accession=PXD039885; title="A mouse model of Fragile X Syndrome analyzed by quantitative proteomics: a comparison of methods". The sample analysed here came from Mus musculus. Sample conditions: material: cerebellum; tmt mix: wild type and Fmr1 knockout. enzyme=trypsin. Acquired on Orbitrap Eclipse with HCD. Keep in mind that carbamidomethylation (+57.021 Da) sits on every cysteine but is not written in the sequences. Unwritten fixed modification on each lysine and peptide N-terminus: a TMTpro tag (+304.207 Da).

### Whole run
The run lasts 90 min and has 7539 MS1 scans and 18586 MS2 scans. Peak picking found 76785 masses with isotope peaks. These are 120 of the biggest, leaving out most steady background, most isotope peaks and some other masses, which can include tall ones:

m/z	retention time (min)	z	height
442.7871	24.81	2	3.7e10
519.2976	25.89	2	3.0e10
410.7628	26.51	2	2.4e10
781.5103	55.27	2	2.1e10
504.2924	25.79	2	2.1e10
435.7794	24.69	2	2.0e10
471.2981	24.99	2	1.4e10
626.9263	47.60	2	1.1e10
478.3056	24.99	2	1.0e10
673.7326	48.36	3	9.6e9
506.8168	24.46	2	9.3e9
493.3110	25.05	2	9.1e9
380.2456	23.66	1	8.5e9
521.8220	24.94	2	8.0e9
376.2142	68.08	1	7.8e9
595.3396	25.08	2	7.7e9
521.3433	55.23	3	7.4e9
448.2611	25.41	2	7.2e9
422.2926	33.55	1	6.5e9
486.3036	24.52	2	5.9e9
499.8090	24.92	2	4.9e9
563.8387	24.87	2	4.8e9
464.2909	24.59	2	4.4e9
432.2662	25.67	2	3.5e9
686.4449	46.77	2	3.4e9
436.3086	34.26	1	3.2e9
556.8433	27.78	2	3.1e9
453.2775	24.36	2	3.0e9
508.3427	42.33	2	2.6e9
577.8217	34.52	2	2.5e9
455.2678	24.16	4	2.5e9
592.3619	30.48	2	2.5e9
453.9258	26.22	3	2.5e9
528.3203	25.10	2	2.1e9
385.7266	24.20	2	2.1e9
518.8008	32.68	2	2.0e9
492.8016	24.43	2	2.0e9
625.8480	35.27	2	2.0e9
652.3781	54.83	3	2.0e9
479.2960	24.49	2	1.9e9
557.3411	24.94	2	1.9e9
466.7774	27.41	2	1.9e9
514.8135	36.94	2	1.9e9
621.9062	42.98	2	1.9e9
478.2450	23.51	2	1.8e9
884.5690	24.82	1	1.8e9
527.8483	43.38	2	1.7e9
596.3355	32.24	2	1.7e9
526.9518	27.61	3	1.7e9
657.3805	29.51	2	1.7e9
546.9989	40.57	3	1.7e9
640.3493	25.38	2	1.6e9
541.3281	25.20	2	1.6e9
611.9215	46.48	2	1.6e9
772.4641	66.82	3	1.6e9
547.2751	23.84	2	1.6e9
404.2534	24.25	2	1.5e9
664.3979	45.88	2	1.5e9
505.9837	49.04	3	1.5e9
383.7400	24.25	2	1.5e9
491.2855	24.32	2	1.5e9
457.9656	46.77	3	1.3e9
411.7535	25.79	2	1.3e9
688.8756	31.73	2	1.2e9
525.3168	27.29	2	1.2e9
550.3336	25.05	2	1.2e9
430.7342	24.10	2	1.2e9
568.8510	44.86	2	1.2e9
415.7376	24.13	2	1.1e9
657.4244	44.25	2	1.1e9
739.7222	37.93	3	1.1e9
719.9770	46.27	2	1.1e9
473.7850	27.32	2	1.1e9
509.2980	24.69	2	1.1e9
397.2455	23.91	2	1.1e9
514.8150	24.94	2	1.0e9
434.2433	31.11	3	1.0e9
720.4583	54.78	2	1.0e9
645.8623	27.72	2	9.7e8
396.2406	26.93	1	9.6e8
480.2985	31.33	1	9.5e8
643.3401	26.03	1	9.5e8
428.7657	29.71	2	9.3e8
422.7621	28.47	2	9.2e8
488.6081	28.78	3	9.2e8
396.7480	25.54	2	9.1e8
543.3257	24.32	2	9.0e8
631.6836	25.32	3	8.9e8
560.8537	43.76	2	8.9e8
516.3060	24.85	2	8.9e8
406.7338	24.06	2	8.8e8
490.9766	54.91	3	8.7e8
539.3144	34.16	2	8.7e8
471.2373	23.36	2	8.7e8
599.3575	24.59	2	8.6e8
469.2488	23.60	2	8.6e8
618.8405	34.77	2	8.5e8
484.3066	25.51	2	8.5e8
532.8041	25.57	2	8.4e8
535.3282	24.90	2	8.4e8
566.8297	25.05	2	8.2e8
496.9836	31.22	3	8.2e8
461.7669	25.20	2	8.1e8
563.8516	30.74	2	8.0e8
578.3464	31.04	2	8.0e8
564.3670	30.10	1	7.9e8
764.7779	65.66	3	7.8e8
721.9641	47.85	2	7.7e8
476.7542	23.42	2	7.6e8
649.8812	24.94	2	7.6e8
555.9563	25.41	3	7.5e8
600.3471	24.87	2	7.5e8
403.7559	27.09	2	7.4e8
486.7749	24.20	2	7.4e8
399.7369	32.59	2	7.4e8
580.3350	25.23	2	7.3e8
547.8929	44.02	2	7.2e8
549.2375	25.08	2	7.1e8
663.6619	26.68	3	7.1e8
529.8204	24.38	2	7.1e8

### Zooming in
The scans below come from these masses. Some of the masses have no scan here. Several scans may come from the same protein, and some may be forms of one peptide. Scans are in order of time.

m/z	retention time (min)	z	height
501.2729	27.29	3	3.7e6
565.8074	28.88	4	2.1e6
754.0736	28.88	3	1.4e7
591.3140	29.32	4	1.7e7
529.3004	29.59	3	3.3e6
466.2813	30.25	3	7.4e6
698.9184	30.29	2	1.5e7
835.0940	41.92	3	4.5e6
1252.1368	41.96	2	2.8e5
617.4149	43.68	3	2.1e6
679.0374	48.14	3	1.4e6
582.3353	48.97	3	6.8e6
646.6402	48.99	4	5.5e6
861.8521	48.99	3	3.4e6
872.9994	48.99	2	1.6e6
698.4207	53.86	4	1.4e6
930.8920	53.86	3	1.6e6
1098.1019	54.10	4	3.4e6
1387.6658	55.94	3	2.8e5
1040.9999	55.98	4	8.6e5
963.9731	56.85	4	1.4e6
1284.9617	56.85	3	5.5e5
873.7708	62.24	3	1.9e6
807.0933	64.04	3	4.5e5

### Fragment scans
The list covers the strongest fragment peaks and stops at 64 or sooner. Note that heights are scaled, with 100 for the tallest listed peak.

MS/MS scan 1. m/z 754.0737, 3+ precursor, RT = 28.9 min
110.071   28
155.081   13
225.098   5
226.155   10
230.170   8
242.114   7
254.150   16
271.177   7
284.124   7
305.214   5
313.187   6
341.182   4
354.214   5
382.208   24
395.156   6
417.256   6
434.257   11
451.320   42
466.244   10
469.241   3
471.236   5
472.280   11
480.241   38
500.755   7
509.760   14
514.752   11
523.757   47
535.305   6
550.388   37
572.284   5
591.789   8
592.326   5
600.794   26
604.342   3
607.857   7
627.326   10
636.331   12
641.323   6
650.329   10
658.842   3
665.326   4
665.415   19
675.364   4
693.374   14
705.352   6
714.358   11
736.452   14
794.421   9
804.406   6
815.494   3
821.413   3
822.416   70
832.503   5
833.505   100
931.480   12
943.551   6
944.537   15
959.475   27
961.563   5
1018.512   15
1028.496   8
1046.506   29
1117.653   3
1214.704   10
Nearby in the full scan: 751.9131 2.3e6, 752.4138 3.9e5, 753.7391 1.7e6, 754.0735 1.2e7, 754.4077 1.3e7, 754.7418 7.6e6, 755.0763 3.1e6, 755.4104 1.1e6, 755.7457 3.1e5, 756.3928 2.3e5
Top hit: ETGTEHSPGVQPADVK
Estimated probability: 99%
Peak labels: Imm-H at 110.071, internal-PG at 155.081, internal-HS at 225.098, internal-SPG at 242.114, internal-PGV at 254.150, internal-PAD at 284.124, intact tag at 305.214, internal-SPGV at 341.182, internal-PGVQ at 382.208, y5²⁺ at 417.256, b1 at 434.257, y1 at 451.320, b6-H2O²⁺ at 471.236, y6-H2O²⁺ at 472.280, b6²⁺ at 480.241, b7-H2O²⁺ at 514.752, b7²⁺ at 523.757, b2 at 535.305, y2 at 550.388, b8²⁺ at 572.284, b9-H2O²⁺ at 591.789, b3 at 592.326, b9²⁺ at 600.794, y9²⁺ at 607.857, b10-H2O²⁺ at 641.323, b10²⁺ at 650.329, y3 at 665.415, b4-H2O at 675.364, b4 at 693.374, b11-H2O²⁺ at 705.352, b11²⁺ at 714.358, y4 at 736.452, a5 at 794.421, b5-H2O at 804.406, y5-H2O at 815.494, b5 at 822.416, y5 at 833.505, a6 at 931.480, y6-H2O at 943.551, y6-NH3 at 944.537, b6 at 959.475, y6 at 961.563, a7 at 1018.512, b7-H2O at 1028.496, b7 at 1046.506, y8 at 1117.653, y9 at 1214.704

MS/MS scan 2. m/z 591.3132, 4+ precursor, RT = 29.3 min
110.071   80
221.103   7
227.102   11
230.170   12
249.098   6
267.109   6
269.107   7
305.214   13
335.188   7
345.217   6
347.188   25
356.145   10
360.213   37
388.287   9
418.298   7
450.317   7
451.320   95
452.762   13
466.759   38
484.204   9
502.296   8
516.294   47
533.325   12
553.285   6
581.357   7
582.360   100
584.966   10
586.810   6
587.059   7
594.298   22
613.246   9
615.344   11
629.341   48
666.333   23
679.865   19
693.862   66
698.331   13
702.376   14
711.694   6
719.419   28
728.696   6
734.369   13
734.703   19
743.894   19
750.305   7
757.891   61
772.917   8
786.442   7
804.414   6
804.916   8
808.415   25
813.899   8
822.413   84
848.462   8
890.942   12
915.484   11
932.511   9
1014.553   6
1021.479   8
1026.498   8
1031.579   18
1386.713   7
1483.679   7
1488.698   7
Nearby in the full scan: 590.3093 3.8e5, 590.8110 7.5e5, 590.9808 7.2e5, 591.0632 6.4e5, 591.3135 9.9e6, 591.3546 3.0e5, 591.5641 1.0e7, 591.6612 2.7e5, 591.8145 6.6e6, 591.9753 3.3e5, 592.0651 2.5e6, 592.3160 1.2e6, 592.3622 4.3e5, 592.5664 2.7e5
Top hit: IDRNEVPEEQEHMK
Estimated probability: 99%
Peak labels: Imm-H at 110.071, internal-PE at 227.102, internal-EH-H2O at 249.098, internal-EH at 267.109, internal-HM at 269.107, intact tag at 305.214, b3²⁺ at 345.217, internal-PEE at 356.145, y3²⁺ at 360.213, b1 at 418.298, y1 at 451.320, b5²⁺ at 466.759, internal-PEEQ at 484.204, b6²⁺ at 516.294, b2 at 533.325, y6²⁺ at 553.285, y2 at 582.360, parent-H2O⁴⁺ at 586.810, parent-NH3⁴⁺ at 587.059, b12³⁺ at 594.298, internal-PEEQE at 613.246, b8²⁺ at 629.341, y8²⁺ at 666.333, b9²⁺ at 693.862, y3 at 719.419, internal-PEEQEH at 750.305, b10²⁺ at 757.891, b4-NH3 at 786.442, b11-NH3²⁺ at 813.899, b11²⁺ at 822.413, y4 at 848.462, b12²⁺ at 890.942, b5-NH3 at 915.484, b5 at 932.511, b6-NH3 at 1014.553, b6 at 1031.579, b9 at 1386.713

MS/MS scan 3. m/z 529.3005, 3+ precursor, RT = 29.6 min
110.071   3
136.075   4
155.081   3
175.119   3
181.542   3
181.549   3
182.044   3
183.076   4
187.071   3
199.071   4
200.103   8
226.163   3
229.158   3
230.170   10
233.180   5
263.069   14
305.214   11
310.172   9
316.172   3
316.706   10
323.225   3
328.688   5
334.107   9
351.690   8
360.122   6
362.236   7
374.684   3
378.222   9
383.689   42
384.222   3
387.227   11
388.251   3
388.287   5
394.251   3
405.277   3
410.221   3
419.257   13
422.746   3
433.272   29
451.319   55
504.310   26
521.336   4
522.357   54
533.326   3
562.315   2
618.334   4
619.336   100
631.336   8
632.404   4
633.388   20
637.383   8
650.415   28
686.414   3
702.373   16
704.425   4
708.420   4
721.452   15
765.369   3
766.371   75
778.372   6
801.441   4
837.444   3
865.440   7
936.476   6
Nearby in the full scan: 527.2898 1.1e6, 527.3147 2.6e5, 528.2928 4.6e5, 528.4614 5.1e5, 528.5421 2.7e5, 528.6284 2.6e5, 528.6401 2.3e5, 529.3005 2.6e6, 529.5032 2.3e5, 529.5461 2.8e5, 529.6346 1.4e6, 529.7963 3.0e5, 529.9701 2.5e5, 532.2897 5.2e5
Top hit: GAADM[Oxidation]VAQAK
Estimated probability: 99%
Peak labels: internal-AD at 187.071, internal-AQ at 200.103, y1²⁺ at 226.163, internal-DM[Oxidation] at 263.069, intact tag at 305.214, internal-ADM[Oxidation] at 334.107, b1 at 362.236, a2 at 405.277, b2 at 433.272, y1 at 451.319, b3 at 504.310, y2 at 522.357, b4 at 619.336, y3-H2O at 632.404, y3-NH3 at 633.388, y3 at 650.415, b5-CH4SO at 702.373, y4-NH3 at 704.425, y4 at 721.452, b5 at 766.371, b6-CH4SO at 801.441, a6 at 837.444, b6 at 865.440, b7 at 936.476

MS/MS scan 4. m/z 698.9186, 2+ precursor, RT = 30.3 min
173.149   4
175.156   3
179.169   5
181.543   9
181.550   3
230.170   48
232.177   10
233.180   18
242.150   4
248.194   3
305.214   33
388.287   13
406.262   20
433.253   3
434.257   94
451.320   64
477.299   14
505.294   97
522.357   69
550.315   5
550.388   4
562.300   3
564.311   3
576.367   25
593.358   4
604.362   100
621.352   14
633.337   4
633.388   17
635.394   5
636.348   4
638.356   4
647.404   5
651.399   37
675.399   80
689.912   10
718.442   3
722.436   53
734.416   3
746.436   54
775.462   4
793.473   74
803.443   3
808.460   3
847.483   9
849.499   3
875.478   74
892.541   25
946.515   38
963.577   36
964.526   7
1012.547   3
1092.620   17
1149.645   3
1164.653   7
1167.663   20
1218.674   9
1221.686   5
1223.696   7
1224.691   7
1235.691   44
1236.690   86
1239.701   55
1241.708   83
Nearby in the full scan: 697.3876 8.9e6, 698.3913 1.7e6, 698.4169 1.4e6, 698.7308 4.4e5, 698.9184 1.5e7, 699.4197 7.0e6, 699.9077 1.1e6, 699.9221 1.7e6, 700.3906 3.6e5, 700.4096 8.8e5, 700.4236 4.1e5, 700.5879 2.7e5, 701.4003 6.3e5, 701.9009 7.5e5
Top hit: EAVAAEAK
Estimated probability: 99%
Peak labels: internal-AVA at 242.150, intact tag at 305.214, a1 at 406.262, b1 at 434.257, y1 at 451.320, a2 at 477.299, b2 at 505.294, y2 at 522.357, a3 at 576.367, b3 at 604.362, y3-H2O at 633.388, a4 at 647.404, y3 at 651.399, b4 at 675.399, parent-H2O²⁺ at 689.912, a5 at 718.442, y4 at 722.436, b5 at 746.436, y5-H2O at 775.462, y5 at 793.473, a6 at 847.483, b6 at 875.478, y6 at 892.541, b7 at 946.515, y7 at 963.577

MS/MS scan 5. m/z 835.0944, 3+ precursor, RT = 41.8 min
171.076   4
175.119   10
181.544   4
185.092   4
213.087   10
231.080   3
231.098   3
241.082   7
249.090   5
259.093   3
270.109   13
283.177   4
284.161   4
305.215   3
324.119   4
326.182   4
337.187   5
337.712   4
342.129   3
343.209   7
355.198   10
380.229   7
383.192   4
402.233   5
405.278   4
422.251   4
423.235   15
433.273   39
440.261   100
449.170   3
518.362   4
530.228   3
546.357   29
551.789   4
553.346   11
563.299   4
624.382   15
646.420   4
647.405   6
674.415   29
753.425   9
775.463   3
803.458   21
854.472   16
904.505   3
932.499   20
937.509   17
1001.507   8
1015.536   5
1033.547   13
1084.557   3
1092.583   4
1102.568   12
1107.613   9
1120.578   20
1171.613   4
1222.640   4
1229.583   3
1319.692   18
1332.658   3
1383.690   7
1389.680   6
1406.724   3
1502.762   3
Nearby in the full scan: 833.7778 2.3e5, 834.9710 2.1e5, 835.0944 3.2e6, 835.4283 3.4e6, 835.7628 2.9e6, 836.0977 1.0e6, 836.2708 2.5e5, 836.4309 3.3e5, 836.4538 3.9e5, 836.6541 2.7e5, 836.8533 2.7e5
Top hit: QLQEETSPDGIM[Oxidation]TEALPPAR
Estimated probability: 99%
Peak labels: y1 at 175.119, internal-SP at 185.092, internal-PD at 213.087, internal-M[Oxidation]T-H2O at 231.080, internal-ET at 231.098, internal-EE-H2O at 241.082, internal-M[Oxidation]T at 249.090, internal-EE at 259.093, internal-PDG at 270.109, intact tag at 305.215, y3-NH3 at 326.182, y3 at 343.209, internal-PDGI at 383.192, a1 at 405.278, y4-H2O at 422.251, y4-NH3 at 423.235, b1 at 433.273, y4 at 440.261, internal-M[Oxidation]TEA at 449.170, a2 at 518.362, internal-PDGIM[Oxidation] at 530.228, b2 at 546.357, y5 at 553.346, y6 at 624.382, a3 at 646.420, b3 at 674.415, y7 at 753.425, a4 at 775.463, b4 at 803.458, y8 at 854.472, a5 at 904.505, b5 at 932.499, y9-CH4SO at 937.509, y9 at 1001.507, b6-H2O at 1015.536, b6 at 1033.547, a7 at 1092.583, b7-H2O at 1102.568, y11-CH4SO at 1107.613, b7 at 1120.578, y11 at 1171.613, y12-CH4SO at 1222.640, y13-CH4SO at 1319.692, b9 at 1332.658, y13 at 1383.690, b10 at 1389.680, y14-CH4SO at 1406.724, b11 at 1502.762

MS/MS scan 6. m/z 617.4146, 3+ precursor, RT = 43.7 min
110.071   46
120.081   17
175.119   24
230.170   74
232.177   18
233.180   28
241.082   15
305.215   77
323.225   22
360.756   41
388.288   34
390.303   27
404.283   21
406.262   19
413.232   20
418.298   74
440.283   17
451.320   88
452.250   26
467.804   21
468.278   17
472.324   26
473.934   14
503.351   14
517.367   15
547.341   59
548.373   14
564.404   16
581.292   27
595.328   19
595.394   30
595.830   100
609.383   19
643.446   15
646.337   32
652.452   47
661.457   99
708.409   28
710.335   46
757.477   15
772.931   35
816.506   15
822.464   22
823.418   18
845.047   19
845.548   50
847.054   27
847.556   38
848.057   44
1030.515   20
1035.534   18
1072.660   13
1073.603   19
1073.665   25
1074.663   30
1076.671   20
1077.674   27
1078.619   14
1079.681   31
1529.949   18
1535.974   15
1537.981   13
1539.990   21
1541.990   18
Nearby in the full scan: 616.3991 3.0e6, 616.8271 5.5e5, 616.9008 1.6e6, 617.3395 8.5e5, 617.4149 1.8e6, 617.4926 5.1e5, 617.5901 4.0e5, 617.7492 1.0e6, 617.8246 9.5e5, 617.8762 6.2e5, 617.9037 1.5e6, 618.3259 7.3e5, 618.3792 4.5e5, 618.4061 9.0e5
Top hit: LEPLKPLK
Estimated probability: 99%
Peak labels: intact tag at 305.215, a1 at 390.303, b1 at 418.298, y1 at 451.320, b2 at 547.341, y2 at 564.404, b5²⁺ at 595.394, y3-H2O at 643.446, y6²⁺ at 652.452, y3 at 661.457, b4 at 757.477

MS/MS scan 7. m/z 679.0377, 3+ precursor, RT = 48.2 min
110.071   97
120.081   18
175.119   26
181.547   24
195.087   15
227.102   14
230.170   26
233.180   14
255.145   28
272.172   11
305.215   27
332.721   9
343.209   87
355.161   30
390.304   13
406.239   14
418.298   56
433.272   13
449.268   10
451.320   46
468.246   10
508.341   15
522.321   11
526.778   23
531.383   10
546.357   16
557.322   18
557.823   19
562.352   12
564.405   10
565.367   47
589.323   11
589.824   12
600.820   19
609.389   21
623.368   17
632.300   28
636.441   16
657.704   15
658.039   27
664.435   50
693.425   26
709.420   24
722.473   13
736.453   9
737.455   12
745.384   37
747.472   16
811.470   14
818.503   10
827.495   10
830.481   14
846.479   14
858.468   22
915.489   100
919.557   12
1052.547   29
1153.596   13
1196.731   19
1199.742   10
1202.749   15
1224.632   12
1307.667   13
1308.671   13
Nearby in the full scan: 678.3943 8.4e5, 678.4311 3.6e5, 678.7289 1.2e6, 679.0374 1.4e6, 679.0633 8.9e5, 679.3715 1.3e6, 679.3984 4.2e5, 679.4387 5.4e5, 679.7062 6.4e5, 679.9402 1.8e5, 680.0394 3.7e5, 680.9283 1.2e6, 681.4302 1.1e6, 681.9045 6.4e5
Top hit: IFVM[Oxidation]ATHGLLSSDAPR
Estimated probability: 99%
Peak labels: Imm-H at 110.071, Imm-F at 120.081, y1 at 175.119, internal-HG at 195.087, y2-NH3 at 255.145, y2 at 272.172, intact tag at 305.215, y3 at 343.209, a1 at 390.304, b1 at 418.298, y10²⁺ at 526.778, b2 at 565.367, b8²⁺ at 589.323, b8²⁺ M+1 at 589.824, y6 at 632.300, a3 at 636.441, parent-CH4SO³⁺ at 657.704, parent-CH4SO³⁺ M+1 at 658.039, b3 at 664.435, y7 at 745.384, b4-CH4SO at 747.472, b4 at 811.470, y8 at 858.468, y9 at 915.489, b6-CH4SO at 919.557, y10 at 1052.547, y11 at 1153.596, y12 at 1224.632, y13-CH4SO at 1307.667, y13-CH4SO M+1 at 1308.671

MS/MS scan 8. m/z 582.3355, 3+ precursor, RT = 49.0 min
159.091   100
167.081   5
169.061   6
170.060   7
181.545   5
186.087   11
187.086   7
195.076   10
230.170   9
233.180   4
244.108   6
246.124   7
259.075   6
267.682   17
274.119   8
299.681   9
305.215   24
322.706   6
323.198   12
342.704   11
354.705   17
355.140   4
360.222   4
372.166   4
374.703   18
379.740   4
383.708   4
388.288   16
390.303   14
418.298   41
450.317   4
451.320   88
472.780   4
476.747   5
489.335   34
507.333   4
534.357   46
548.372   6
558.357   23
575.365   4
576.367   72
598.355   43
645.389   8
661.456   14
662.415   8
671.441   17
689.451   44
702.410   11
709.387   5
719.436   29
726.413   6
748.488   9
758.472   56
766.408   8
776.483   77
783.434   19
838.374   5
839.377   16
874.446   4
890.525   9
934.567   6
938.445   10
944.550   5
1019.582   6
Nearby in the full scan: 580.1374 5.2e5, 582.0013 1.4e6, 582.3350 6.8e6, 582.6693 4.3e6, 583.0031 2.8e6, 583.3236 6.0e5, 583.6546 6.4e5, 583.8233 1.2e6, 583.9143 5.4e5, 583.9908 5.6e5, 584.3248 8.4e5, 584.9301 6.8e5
Top hit: IASLSWGQM[Oxidation]K
Estimated probability: 99%
Peak labels: Imm-W at 159.091, internal-GQ at 186.087, internal-WG at 244.108, internal-SW-CO at 246.124, y2-CH4SO²⁺ at 267.682, internal-SW at 274.119, y2²⁺ at 299.681, intact tag at 305.215, internal-WGQ at 372.166, y4-NH3²⁺ at 383.708, a1 at 390.303, b1 at 418.298, y1 at 451.320, y5-NH3²⁺ at 476.747, b2 at 489.335, y2-CH4SO at 534.357, a3 at 548.372, b3-H2O at 558.357, b3 at 576.367, y2 at 598.355, a4 at 661.456, y3-CH4SO at 662.415, b4-H2O at 671.441, b4 at 689.451, y3-NH3 at 709.387, y4-CH4SO at 719.436, y3 at 726.413, a5 at 748.488, b5-H2O at 758.472, y4-NH3 at 766.408, b5 at 776.483, y4 at 783.434, b6-H2O at 944.550, b7 at 1019.582

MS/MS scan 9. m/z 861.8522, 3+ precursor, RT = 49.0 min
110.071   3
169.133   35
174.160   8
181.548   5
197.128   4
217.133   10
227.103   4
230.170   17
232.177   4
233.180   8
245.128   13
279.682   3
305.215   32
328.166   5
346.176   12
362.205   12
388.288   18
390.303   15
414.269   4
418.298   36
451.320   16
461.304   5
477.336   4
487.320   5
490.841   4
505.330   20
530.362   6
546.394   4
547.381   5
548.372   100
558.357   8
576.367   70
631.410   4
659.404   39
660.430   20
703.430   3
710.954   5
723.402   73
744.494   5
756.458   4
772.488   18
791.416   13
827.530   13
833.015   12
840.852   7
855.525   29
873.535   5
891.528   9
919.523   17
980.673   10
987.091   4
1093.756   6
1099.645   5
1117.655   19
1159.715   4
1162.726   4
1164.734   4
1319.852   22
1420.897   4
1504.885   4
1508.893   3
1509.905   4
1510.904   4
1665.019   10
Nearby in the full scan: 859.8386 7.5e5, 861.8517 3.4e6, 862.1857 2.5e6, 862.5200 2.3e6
Top hit: LSAM[Oxidation]PVPFTPELKPK
Estimated probability: 99%
Peak labels: internal-PV-CO at 169.133, internal-PV at 197.128, internal-PF-CO at 217.133, internal-PE at 227.103, internal-PF at 245.128, intact tag at 305.215, internal-PFT-H2O at 328.166, internal-PFT at 346.176, a1 at 390.303, b1 at 418.298, y1 at 451.320, a2 at 477.336, b2-H2O at 487.320, y3²⁺ at 490.841, b2 at 505.330, y2-H2O at 530.362, internal-LK at 546.394, y4²⁺ at 547.381, y2 at 548.372, b3-H2O at 558.357, b3 at 576.367, b4-CH4SO at 659.404, y6²⁺ at 660.430, y7²⁺ at 710.954, b4 at 723.402, b5-CH4SO at 756.458, internal-PELK at 772.488, y9²⁺ at 833.015, b6-CH4SO at 855.525, y10-H2O²⁺ at 873.535, a6 at 891.528, b6 at 919.523, y3 at 980.673, y4 at 1093.756, b8-CH4SO at 1099.645, y6 at 1319.852, y7 at 1420.897, y9 at 1665.019

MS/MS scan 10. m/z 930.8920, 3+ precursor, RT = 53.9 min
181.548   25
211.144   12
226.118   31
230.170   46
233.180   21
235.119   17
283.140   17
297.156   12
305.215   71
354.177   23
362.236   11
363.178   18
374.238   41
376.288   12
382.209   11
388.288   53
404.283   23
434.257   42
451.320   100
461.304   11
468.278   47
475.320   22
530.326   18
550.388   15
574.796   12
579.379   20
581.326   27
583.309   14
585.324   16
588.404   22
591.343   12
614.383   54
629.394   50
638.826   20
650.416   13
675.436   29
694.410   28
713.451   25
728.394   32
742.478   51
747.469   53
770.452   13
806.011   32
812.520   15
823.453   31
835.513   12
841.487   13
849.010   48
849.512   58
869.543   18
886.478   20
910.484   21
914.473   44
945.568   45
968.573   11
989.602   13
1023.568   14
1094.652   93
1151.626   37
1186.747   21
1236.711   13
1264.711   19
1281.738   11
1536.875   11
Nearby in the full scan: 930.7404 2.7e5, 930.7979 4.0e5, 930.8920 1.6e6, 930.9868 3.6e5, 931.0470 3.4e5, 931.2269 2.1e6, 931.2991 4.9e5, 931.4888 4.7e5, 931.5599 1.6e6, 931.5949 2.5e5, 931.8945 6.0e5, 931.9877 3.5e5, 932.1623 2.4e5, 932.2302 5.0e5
Top hit: EFIESLQLKPGQVVYK
Estimated probability: 99%
Peak labels: internal-PGQ at 283.140, intact tag at 305.215, internal-PGQV at 382.209, b1 at 434.257, y1 at 451.320, b2 at 581.326, y2 at 614.383, b3 at 694.410, y3 at 713.451, y4 at 812.520, b4 at 823.453, b9²⁺ at 849.010, b9²⁺ M+1 at 849.512, b5 at 910.484, b6 at 1023.568, y7 at 1094.652, b7 at 1151.626, a8 at 1236.711, b8 at 1264.711

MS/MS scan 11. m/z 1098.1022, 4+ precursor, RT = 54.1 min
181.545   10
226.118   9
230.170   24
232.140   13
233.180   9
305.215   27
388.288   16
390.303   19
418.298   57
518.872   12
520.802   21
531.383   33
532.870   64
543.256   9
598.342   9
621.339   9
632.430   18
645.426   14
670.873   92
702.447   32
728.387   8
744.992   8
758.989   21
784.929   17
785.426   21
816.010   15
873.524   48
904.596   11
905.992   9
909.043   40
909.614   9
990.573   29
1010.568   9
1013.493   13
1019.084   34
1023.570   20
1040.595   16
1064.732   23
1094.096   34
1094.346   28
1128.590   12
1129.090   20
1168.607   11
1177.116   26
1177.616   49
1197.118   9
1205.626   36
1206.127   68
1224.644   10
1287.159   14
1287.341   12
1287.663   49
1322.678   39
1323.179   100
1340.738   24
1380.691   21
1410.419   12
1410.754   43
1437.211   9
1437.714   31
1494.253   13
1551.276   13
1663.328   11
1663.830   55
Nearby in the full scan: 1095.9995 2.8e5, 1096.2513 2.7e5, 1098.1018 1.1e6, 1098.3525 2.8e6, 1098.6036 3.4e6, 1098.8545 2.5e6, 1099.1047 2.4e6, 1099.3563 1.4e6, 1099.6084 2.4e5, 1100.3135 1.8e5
Top hit: LITKPQNLNDAYGPPSNFLEIDVSNPQTVGVGR[Methyl]GR
Estimated probability: 80%
Peak labels: internal-PQ at 226.118, y2 at 232.140, intact tag at 305.215, a1 at 390.303, b1 at 418.298, y10²⁺ at 520.802, b2 at 531.383, b4²⁺ at 532.870, internal-PPSNF at 543.256, y6-NH3 at 598.342, y12²⁺ at 621.339, b3 at 632.430, b6²⁺ at 645.426, y13²⁺ at 670.873, b7²⁺ at 702.447, y14²⁺ at 728.387, b8²⁺ at 758.989, y15²⁺ at 784.929, y15²⁺ M+1 at 785.426, b9²⁺ at 816.010, b10²⁺ at 873.524, y17²⁺ at 905.992, b11²⁺ at 909.043, b12²⁺ at 990.573, b13-NH3²⁺ at 1010.568, b13²⁺ at 1019.084, y10-NH3 at 1023.570, y10 at 1040.595, b4 at 1064.732, y21²⁺ at 1128.590, y21²⁺ M+1 at 1129.090, y22-NH3²⁺ at 1168.607, y22²⁺ at 1177.116, y22²⁺ M+1 at 1177.616, y23-NH3²⁺ at 1197.118, y23²⁺ at 1205.626, y23²⁺ M+1 at 1206.127, y12-NH3 at 1224.644, y24²⁺ at 1287.159, y25²⁺ at 1322.678, y25²⁺ M+1 at 1323.179, y13 at 1340.738, y27²⁺ at 1437.211, y31²⁺ at 1663.328

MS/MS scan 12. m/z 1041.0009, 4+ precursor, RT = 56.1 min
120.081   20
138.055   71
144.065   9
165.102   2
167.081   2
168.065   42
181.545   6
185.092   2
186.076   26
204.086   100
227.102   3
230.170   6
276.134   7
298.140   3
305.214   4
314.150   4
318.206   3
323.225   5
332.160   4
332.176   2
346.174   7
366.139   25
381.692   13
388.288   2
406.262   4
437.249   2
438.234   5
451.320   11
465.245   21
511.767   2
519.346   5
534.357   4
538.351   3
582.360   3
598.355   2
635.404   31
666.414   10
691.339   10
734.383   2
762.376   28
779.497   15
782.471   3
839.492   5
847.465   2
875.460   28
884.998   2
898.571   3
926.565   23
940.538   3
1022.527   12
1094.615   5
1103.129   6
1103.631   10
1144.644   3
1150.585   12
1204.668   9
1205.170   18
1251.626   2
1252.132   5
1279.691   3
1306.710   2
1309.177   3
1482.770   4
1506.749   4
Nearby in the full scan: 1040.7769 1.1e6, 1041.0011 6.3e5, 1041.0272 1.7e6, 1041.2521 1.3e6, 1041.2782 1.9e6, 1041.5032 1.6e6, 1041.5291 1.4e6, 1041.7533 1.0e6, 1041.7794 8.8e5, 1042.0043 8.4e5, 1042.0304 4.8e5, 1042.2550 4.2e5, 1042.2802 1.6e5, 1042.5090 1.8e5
Top hit: TLFLFPNQTGFPSK plus an N-glycan near 1956 Da; its composition is open
Estimated probability: 90%
Peak labels: Imm-F at 120.081, HexNAc fragment at 138.055, HexNAc fragment at 144.065, internal-PS-H2O at 167.081, HexNAc-2H2O at 168.065, internal-PS at 185.092, HexNAc-H2O at 186.076, HexNAc at 204.086, intact tag at 305.214, internal-FPS-H2O at 314.150, y3²⁺ at 318.206, internal-FPS at 332.160, HexHexNAc at 366.139, b1 at 406.262, y1 at 451.320, b2 at 519.346, y2 at 538.351, y3 at 635.404, b3 at 666.414, b4 at 779.497, y4 at 782.471, y5 at 839.492, a5 at 898.571, b5 at 926.565, y6 at 940.538, Y0²⁺ at 1103.129, Y0²⁺ M+1 at 1103.631, Y1²⁺ at 1204.668, Y1²⁺ M+1 at 1205.170, y9 at 1279.691

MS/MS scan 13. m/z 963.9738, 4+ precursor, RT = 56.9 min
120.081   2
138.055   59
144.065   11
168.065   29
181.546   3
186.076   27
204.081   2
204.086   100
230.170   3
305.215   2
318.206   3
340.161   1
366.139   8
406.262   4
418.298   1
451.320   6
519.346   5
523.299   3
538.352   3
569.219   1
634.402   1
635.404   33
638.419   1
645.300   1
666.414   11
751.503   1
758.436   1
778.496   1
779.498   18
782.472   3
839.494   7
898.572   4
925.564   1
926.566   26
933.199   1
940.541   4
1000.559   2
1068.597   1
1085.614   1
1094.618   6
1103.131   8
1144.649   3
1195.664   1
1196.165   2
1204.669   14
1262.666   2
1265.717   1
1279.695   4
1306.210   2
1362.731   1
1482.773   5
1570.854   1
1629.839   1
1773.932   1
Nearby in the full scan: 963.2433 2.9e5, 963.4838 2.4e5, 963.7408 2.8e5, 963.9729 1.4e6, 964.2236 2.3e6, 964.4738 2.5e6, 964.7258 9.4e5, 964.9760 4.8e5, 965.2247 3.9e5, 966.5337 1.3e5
Top hit: TLFLFPNQTGFPSK plus an N-glycan near 1648 Da; its composition is open
Estimated probability: 90%
Peak labels: Imm-F at 120.081, HexNAc fragment at 138.055, HexNAc fragment at 144.065, HexNAc-2H2O at 168.065, HexNAc-H2O at 186.076, HexNAc at 204.086, intact tag at 305.215, y3²⁺ at 318.206, internal-PNQ at 340.161, HexHexNAc at 366.139, b1 at 406.262, y1 at 451.320, b2 at 519.346, y2 at 538.352, y3 at 635.404, a3 at 638.419, internal-PNQTGF at 645.300, b3 at 666.414, a4 at 751.503, b4 at 779.498, y4 at 782.472, y5 at 839.494, a5 at 898.572, b5 at 926.566, y6 at 940.541, y7 at 1068.597, Y0²⁺ at 1103.131, Y1²⁺ at 1204.669, y9-NH3 at 1262.666, b8 at 1265.717, y9 at 1279.695, Y2²⁺ at 1306.210, b11 at 1570.854

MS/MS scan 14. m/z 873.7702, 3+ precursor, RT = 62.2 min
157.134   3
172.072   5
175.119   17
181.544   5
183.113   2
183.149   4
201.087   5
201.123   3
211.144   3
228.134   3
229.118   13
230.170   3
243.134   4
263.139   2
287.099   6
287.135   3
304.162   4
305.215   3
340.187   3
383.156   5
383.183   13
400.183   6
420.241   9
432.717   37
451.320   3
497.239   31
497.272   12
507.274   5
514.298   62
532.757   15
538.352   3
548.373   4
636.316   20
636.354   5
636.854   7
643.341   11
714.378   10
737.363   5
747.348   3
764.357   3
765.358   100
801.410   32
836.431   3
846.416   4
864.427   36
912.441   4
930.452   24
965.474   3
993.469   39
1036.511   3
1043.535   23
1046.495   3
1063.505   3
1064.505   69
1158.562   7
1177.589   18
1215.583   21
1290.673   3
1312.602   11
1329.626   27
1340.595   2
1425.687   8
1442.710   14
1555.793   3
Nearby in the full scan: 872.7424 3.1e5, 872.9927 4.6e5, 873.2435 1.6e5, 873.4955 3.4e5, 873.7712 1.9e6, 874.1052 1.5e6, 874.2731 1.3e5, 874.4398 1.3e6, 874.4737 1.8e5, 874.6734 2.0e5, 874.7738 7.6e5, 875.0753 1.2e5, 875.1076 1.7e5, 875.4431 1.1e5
Top hit: DSEEVEAILNGDLESAEPLER
Estimated probability: 99%
Peak labels: internal-NG at 172.072, y1 at 175.119, internal-PL-CO at 183.149, internal-EA at 201.087, internal-EV-CO at 201.123, internal-PL at 211.144, internal-LN at 228.134, internal-EV at 229.118, internal-LE at 243.134, internal-NGD at 287.099, y2-NH3 at 287.135, y2 at 304.162, intact tag at 305.215, internal-EPL at 340.187, internal-LNGD at 400.183, b1 at 420.241, y4-NH3 at 497.272, b2 at 507.274, y4 at 514.298, b3 at 636.316, y5 at 643.341, y6 at 714.378, a4 at 737.363, b4-H2O at 747.348, b4 at 765.358, y7 at 801.410, a5 at 836.431, b5-H2O at 846.416, b5 at 864.427, y8-H2O at 912.441, y8 at 930.452, a6 at 965.474, b6 at 993.469, a7 at 1036.511, y9 at 1043.535, b7-H2O at 1046.495, b7 at 1064.505, y10 at 1158.562, b8 at 1177.589, y11 at 1215.583, b9 at 1290.673, y12-NH3 at 1312.602, y12 at 1329.626, y13-NH3 at 1425.687, y13 at 1442.710, y14 at 1555.793

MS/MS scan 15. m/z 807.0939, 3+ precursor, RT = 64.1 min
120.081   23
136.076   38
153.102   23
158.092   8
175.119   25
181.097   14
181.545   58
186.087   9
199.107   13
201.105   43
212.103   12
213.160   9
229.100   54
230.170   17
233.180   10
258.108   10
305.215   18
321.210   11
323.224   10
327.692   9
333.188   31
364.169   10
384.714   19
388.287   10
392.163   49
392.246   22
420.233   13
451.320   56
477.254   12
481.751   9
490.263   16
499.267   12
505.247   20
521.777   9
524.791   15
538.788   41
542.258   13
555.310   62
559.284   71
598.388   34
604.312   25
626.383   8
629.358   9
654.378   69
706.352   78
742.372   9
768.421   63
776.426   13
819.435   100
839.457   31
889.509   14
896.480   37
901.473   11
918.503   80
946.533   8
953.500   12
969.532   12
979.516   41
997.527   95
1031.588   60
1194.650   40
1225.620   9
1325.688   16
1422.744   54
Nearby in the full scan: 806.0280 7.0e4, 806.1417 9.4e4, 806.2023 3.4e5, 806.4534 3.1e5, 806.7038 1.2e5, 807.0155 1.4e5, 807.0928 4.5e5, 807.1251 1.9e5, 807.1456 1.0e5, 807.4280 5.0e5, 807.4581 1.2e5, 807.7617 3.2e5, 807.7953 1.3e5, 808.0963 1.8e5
Top hit: SYVNAGTPMYLVIFPEGTR
Estimated probability: 99%
Peak labels: Imm-F at 120.081, Imm-Y at 136.076, y1-NH3 at 158.092, y1 at 175.119, internal-TP-H2O at 181.097, internal-NA at 186.087, internal-TP at 199.107, internal-PM-CO at 201.105, internal-LV at 213.160, internal-PM at 229.100, intact tag at 305.215, y3 at 333.188, internal-PMY at 392.163, b1 at 392.246, internal-PMYL at 505.247, y5-NH3 at 542.258, b2 at 555.310, y5 at 559.284, internal-PMYLV at 604.312, a3 at 626.383, b3 at 654.378, y6 at 706.352, b4 at 768.421, y7 at 819.435, b5 at 839.457, b6 at 896.480, y8-NH3 at 901.473, y8 at 918.503, a7 at 969.532, b7-H2O at 979.516, b7 at 997.527, y9 at 1031.588, y10 at 1194.650, b9 at 1225.620, y11 at 1325.688, y12 at 1422.744

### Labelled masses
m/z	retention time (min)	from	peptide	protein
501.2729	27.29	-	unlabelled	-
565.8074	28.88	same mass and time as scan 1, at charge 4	ETGTEHSPGVQPADVK	Aamdc
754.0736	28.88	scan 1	ETGTEHSPGVQPADVK	Aamdc
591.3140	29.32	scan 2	IDRNEVPEEQEHMK	Agpat5
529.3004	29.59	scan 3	GAADM[Oxidation]VAQAK	Dpysl4
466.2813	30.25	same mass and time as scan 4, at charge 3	EAVAAEAK	Hmgn5
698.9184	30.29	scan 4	EAVAAEAK	Hmgn5
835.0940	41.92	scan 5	QLQEETSPDGIM[Oxidation]TEALPPAR	Ndufb9
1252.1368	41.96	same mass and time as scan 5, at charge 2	QLQEETSPDGIM[Oxidation]TEALPPAR	Ndufb9
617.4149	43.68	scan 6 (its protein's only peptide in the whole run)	LEPLKPLK	Prr12 (rests on one peptide)
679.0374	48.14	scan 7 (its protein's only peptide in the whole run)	IFVM[Oxidation]ATHGLLSSDAPR	Prpsap2 (rests on one peptide)
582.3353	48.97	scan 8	IASLSWGQM[Oxidation]K	Aamdc
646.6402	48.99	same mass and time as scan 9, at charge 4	LSAM[Oxidation]PVPFTPELKPK	Hmgn5
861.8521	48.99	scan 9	LSAM[Oxidation]PVPFTPELKPK	Hmgn5
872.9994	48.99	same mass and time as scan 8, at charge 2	IASLSWGQM[Oxidation]K	Aamdc
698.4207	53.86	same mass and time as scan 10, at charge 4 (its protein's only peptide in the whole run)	EFIESLQLKPGQVVYK	Zdhhc3 (rests on one peptide)
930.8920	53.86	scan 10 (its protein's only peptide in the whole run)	EFIESLQLKPGQVVYK	Zdhhc3 (rests on one peptide)
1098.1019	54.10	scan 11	LITKPQNLNDAYGPPSNFLEIDVSNPQTVGVGR[Methyl]GR (uncertain)	Snx3, if the peptide is right
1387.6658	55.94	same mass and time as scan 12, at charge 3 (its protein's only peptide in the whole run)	TLFLFPNQTGFPSK with an N-glycan of about 1956 Da, composition not settled	Bcan (rests on one peptide)
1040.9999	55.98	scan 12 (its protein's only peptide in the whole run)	TLFLFPNQTGFPSK carrying about 1956 Da of N-glycan of unsettled composition	Bcan (rests on one peptide)
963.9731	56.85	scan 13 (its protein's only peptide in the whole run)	TLFLFPNQTGFPSK plus an N-glycan near 1648 Da; its composition is open	Bcan (rests on one peptide)
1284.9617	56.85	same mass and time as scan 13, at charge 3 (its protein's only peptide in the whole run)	TLFLFPNQTGFPSK, glycosylated (about 1648 Da of glycan, composition uncertain)	Bcan (rests on one peptide)
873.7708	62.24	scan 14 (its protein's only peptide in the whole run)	DSEEVEAILNGDLESAEPLER	Trpc3 (rests on one peptide)
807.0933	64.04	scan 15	SYVNAGTPMYLVIFPEGTR	Agpat5

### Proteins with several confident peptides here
- Scans 1 and 8: 2 peptides of Mth938 domain-containing protein (Aamdc, Q8R0P4). These scans cover residues 6-15 and 40-55 of its 122 residues.
- Scans 2 and 15: 2 peptides of 1-acyl-sn-glycerol-3-phosphate acyltransferase epsilon (Agpat5, Q9D1E8). These scans cover residues 158-176 and 266-279 of its 365 residues.
- Scans 4 and 9: 2 peptides of High mobility group nucleosome-binding domain-containing protein 5 (Hmgn5, Q9JL35). These scans cover residues 21-35 and 114-121 of its 406 residues.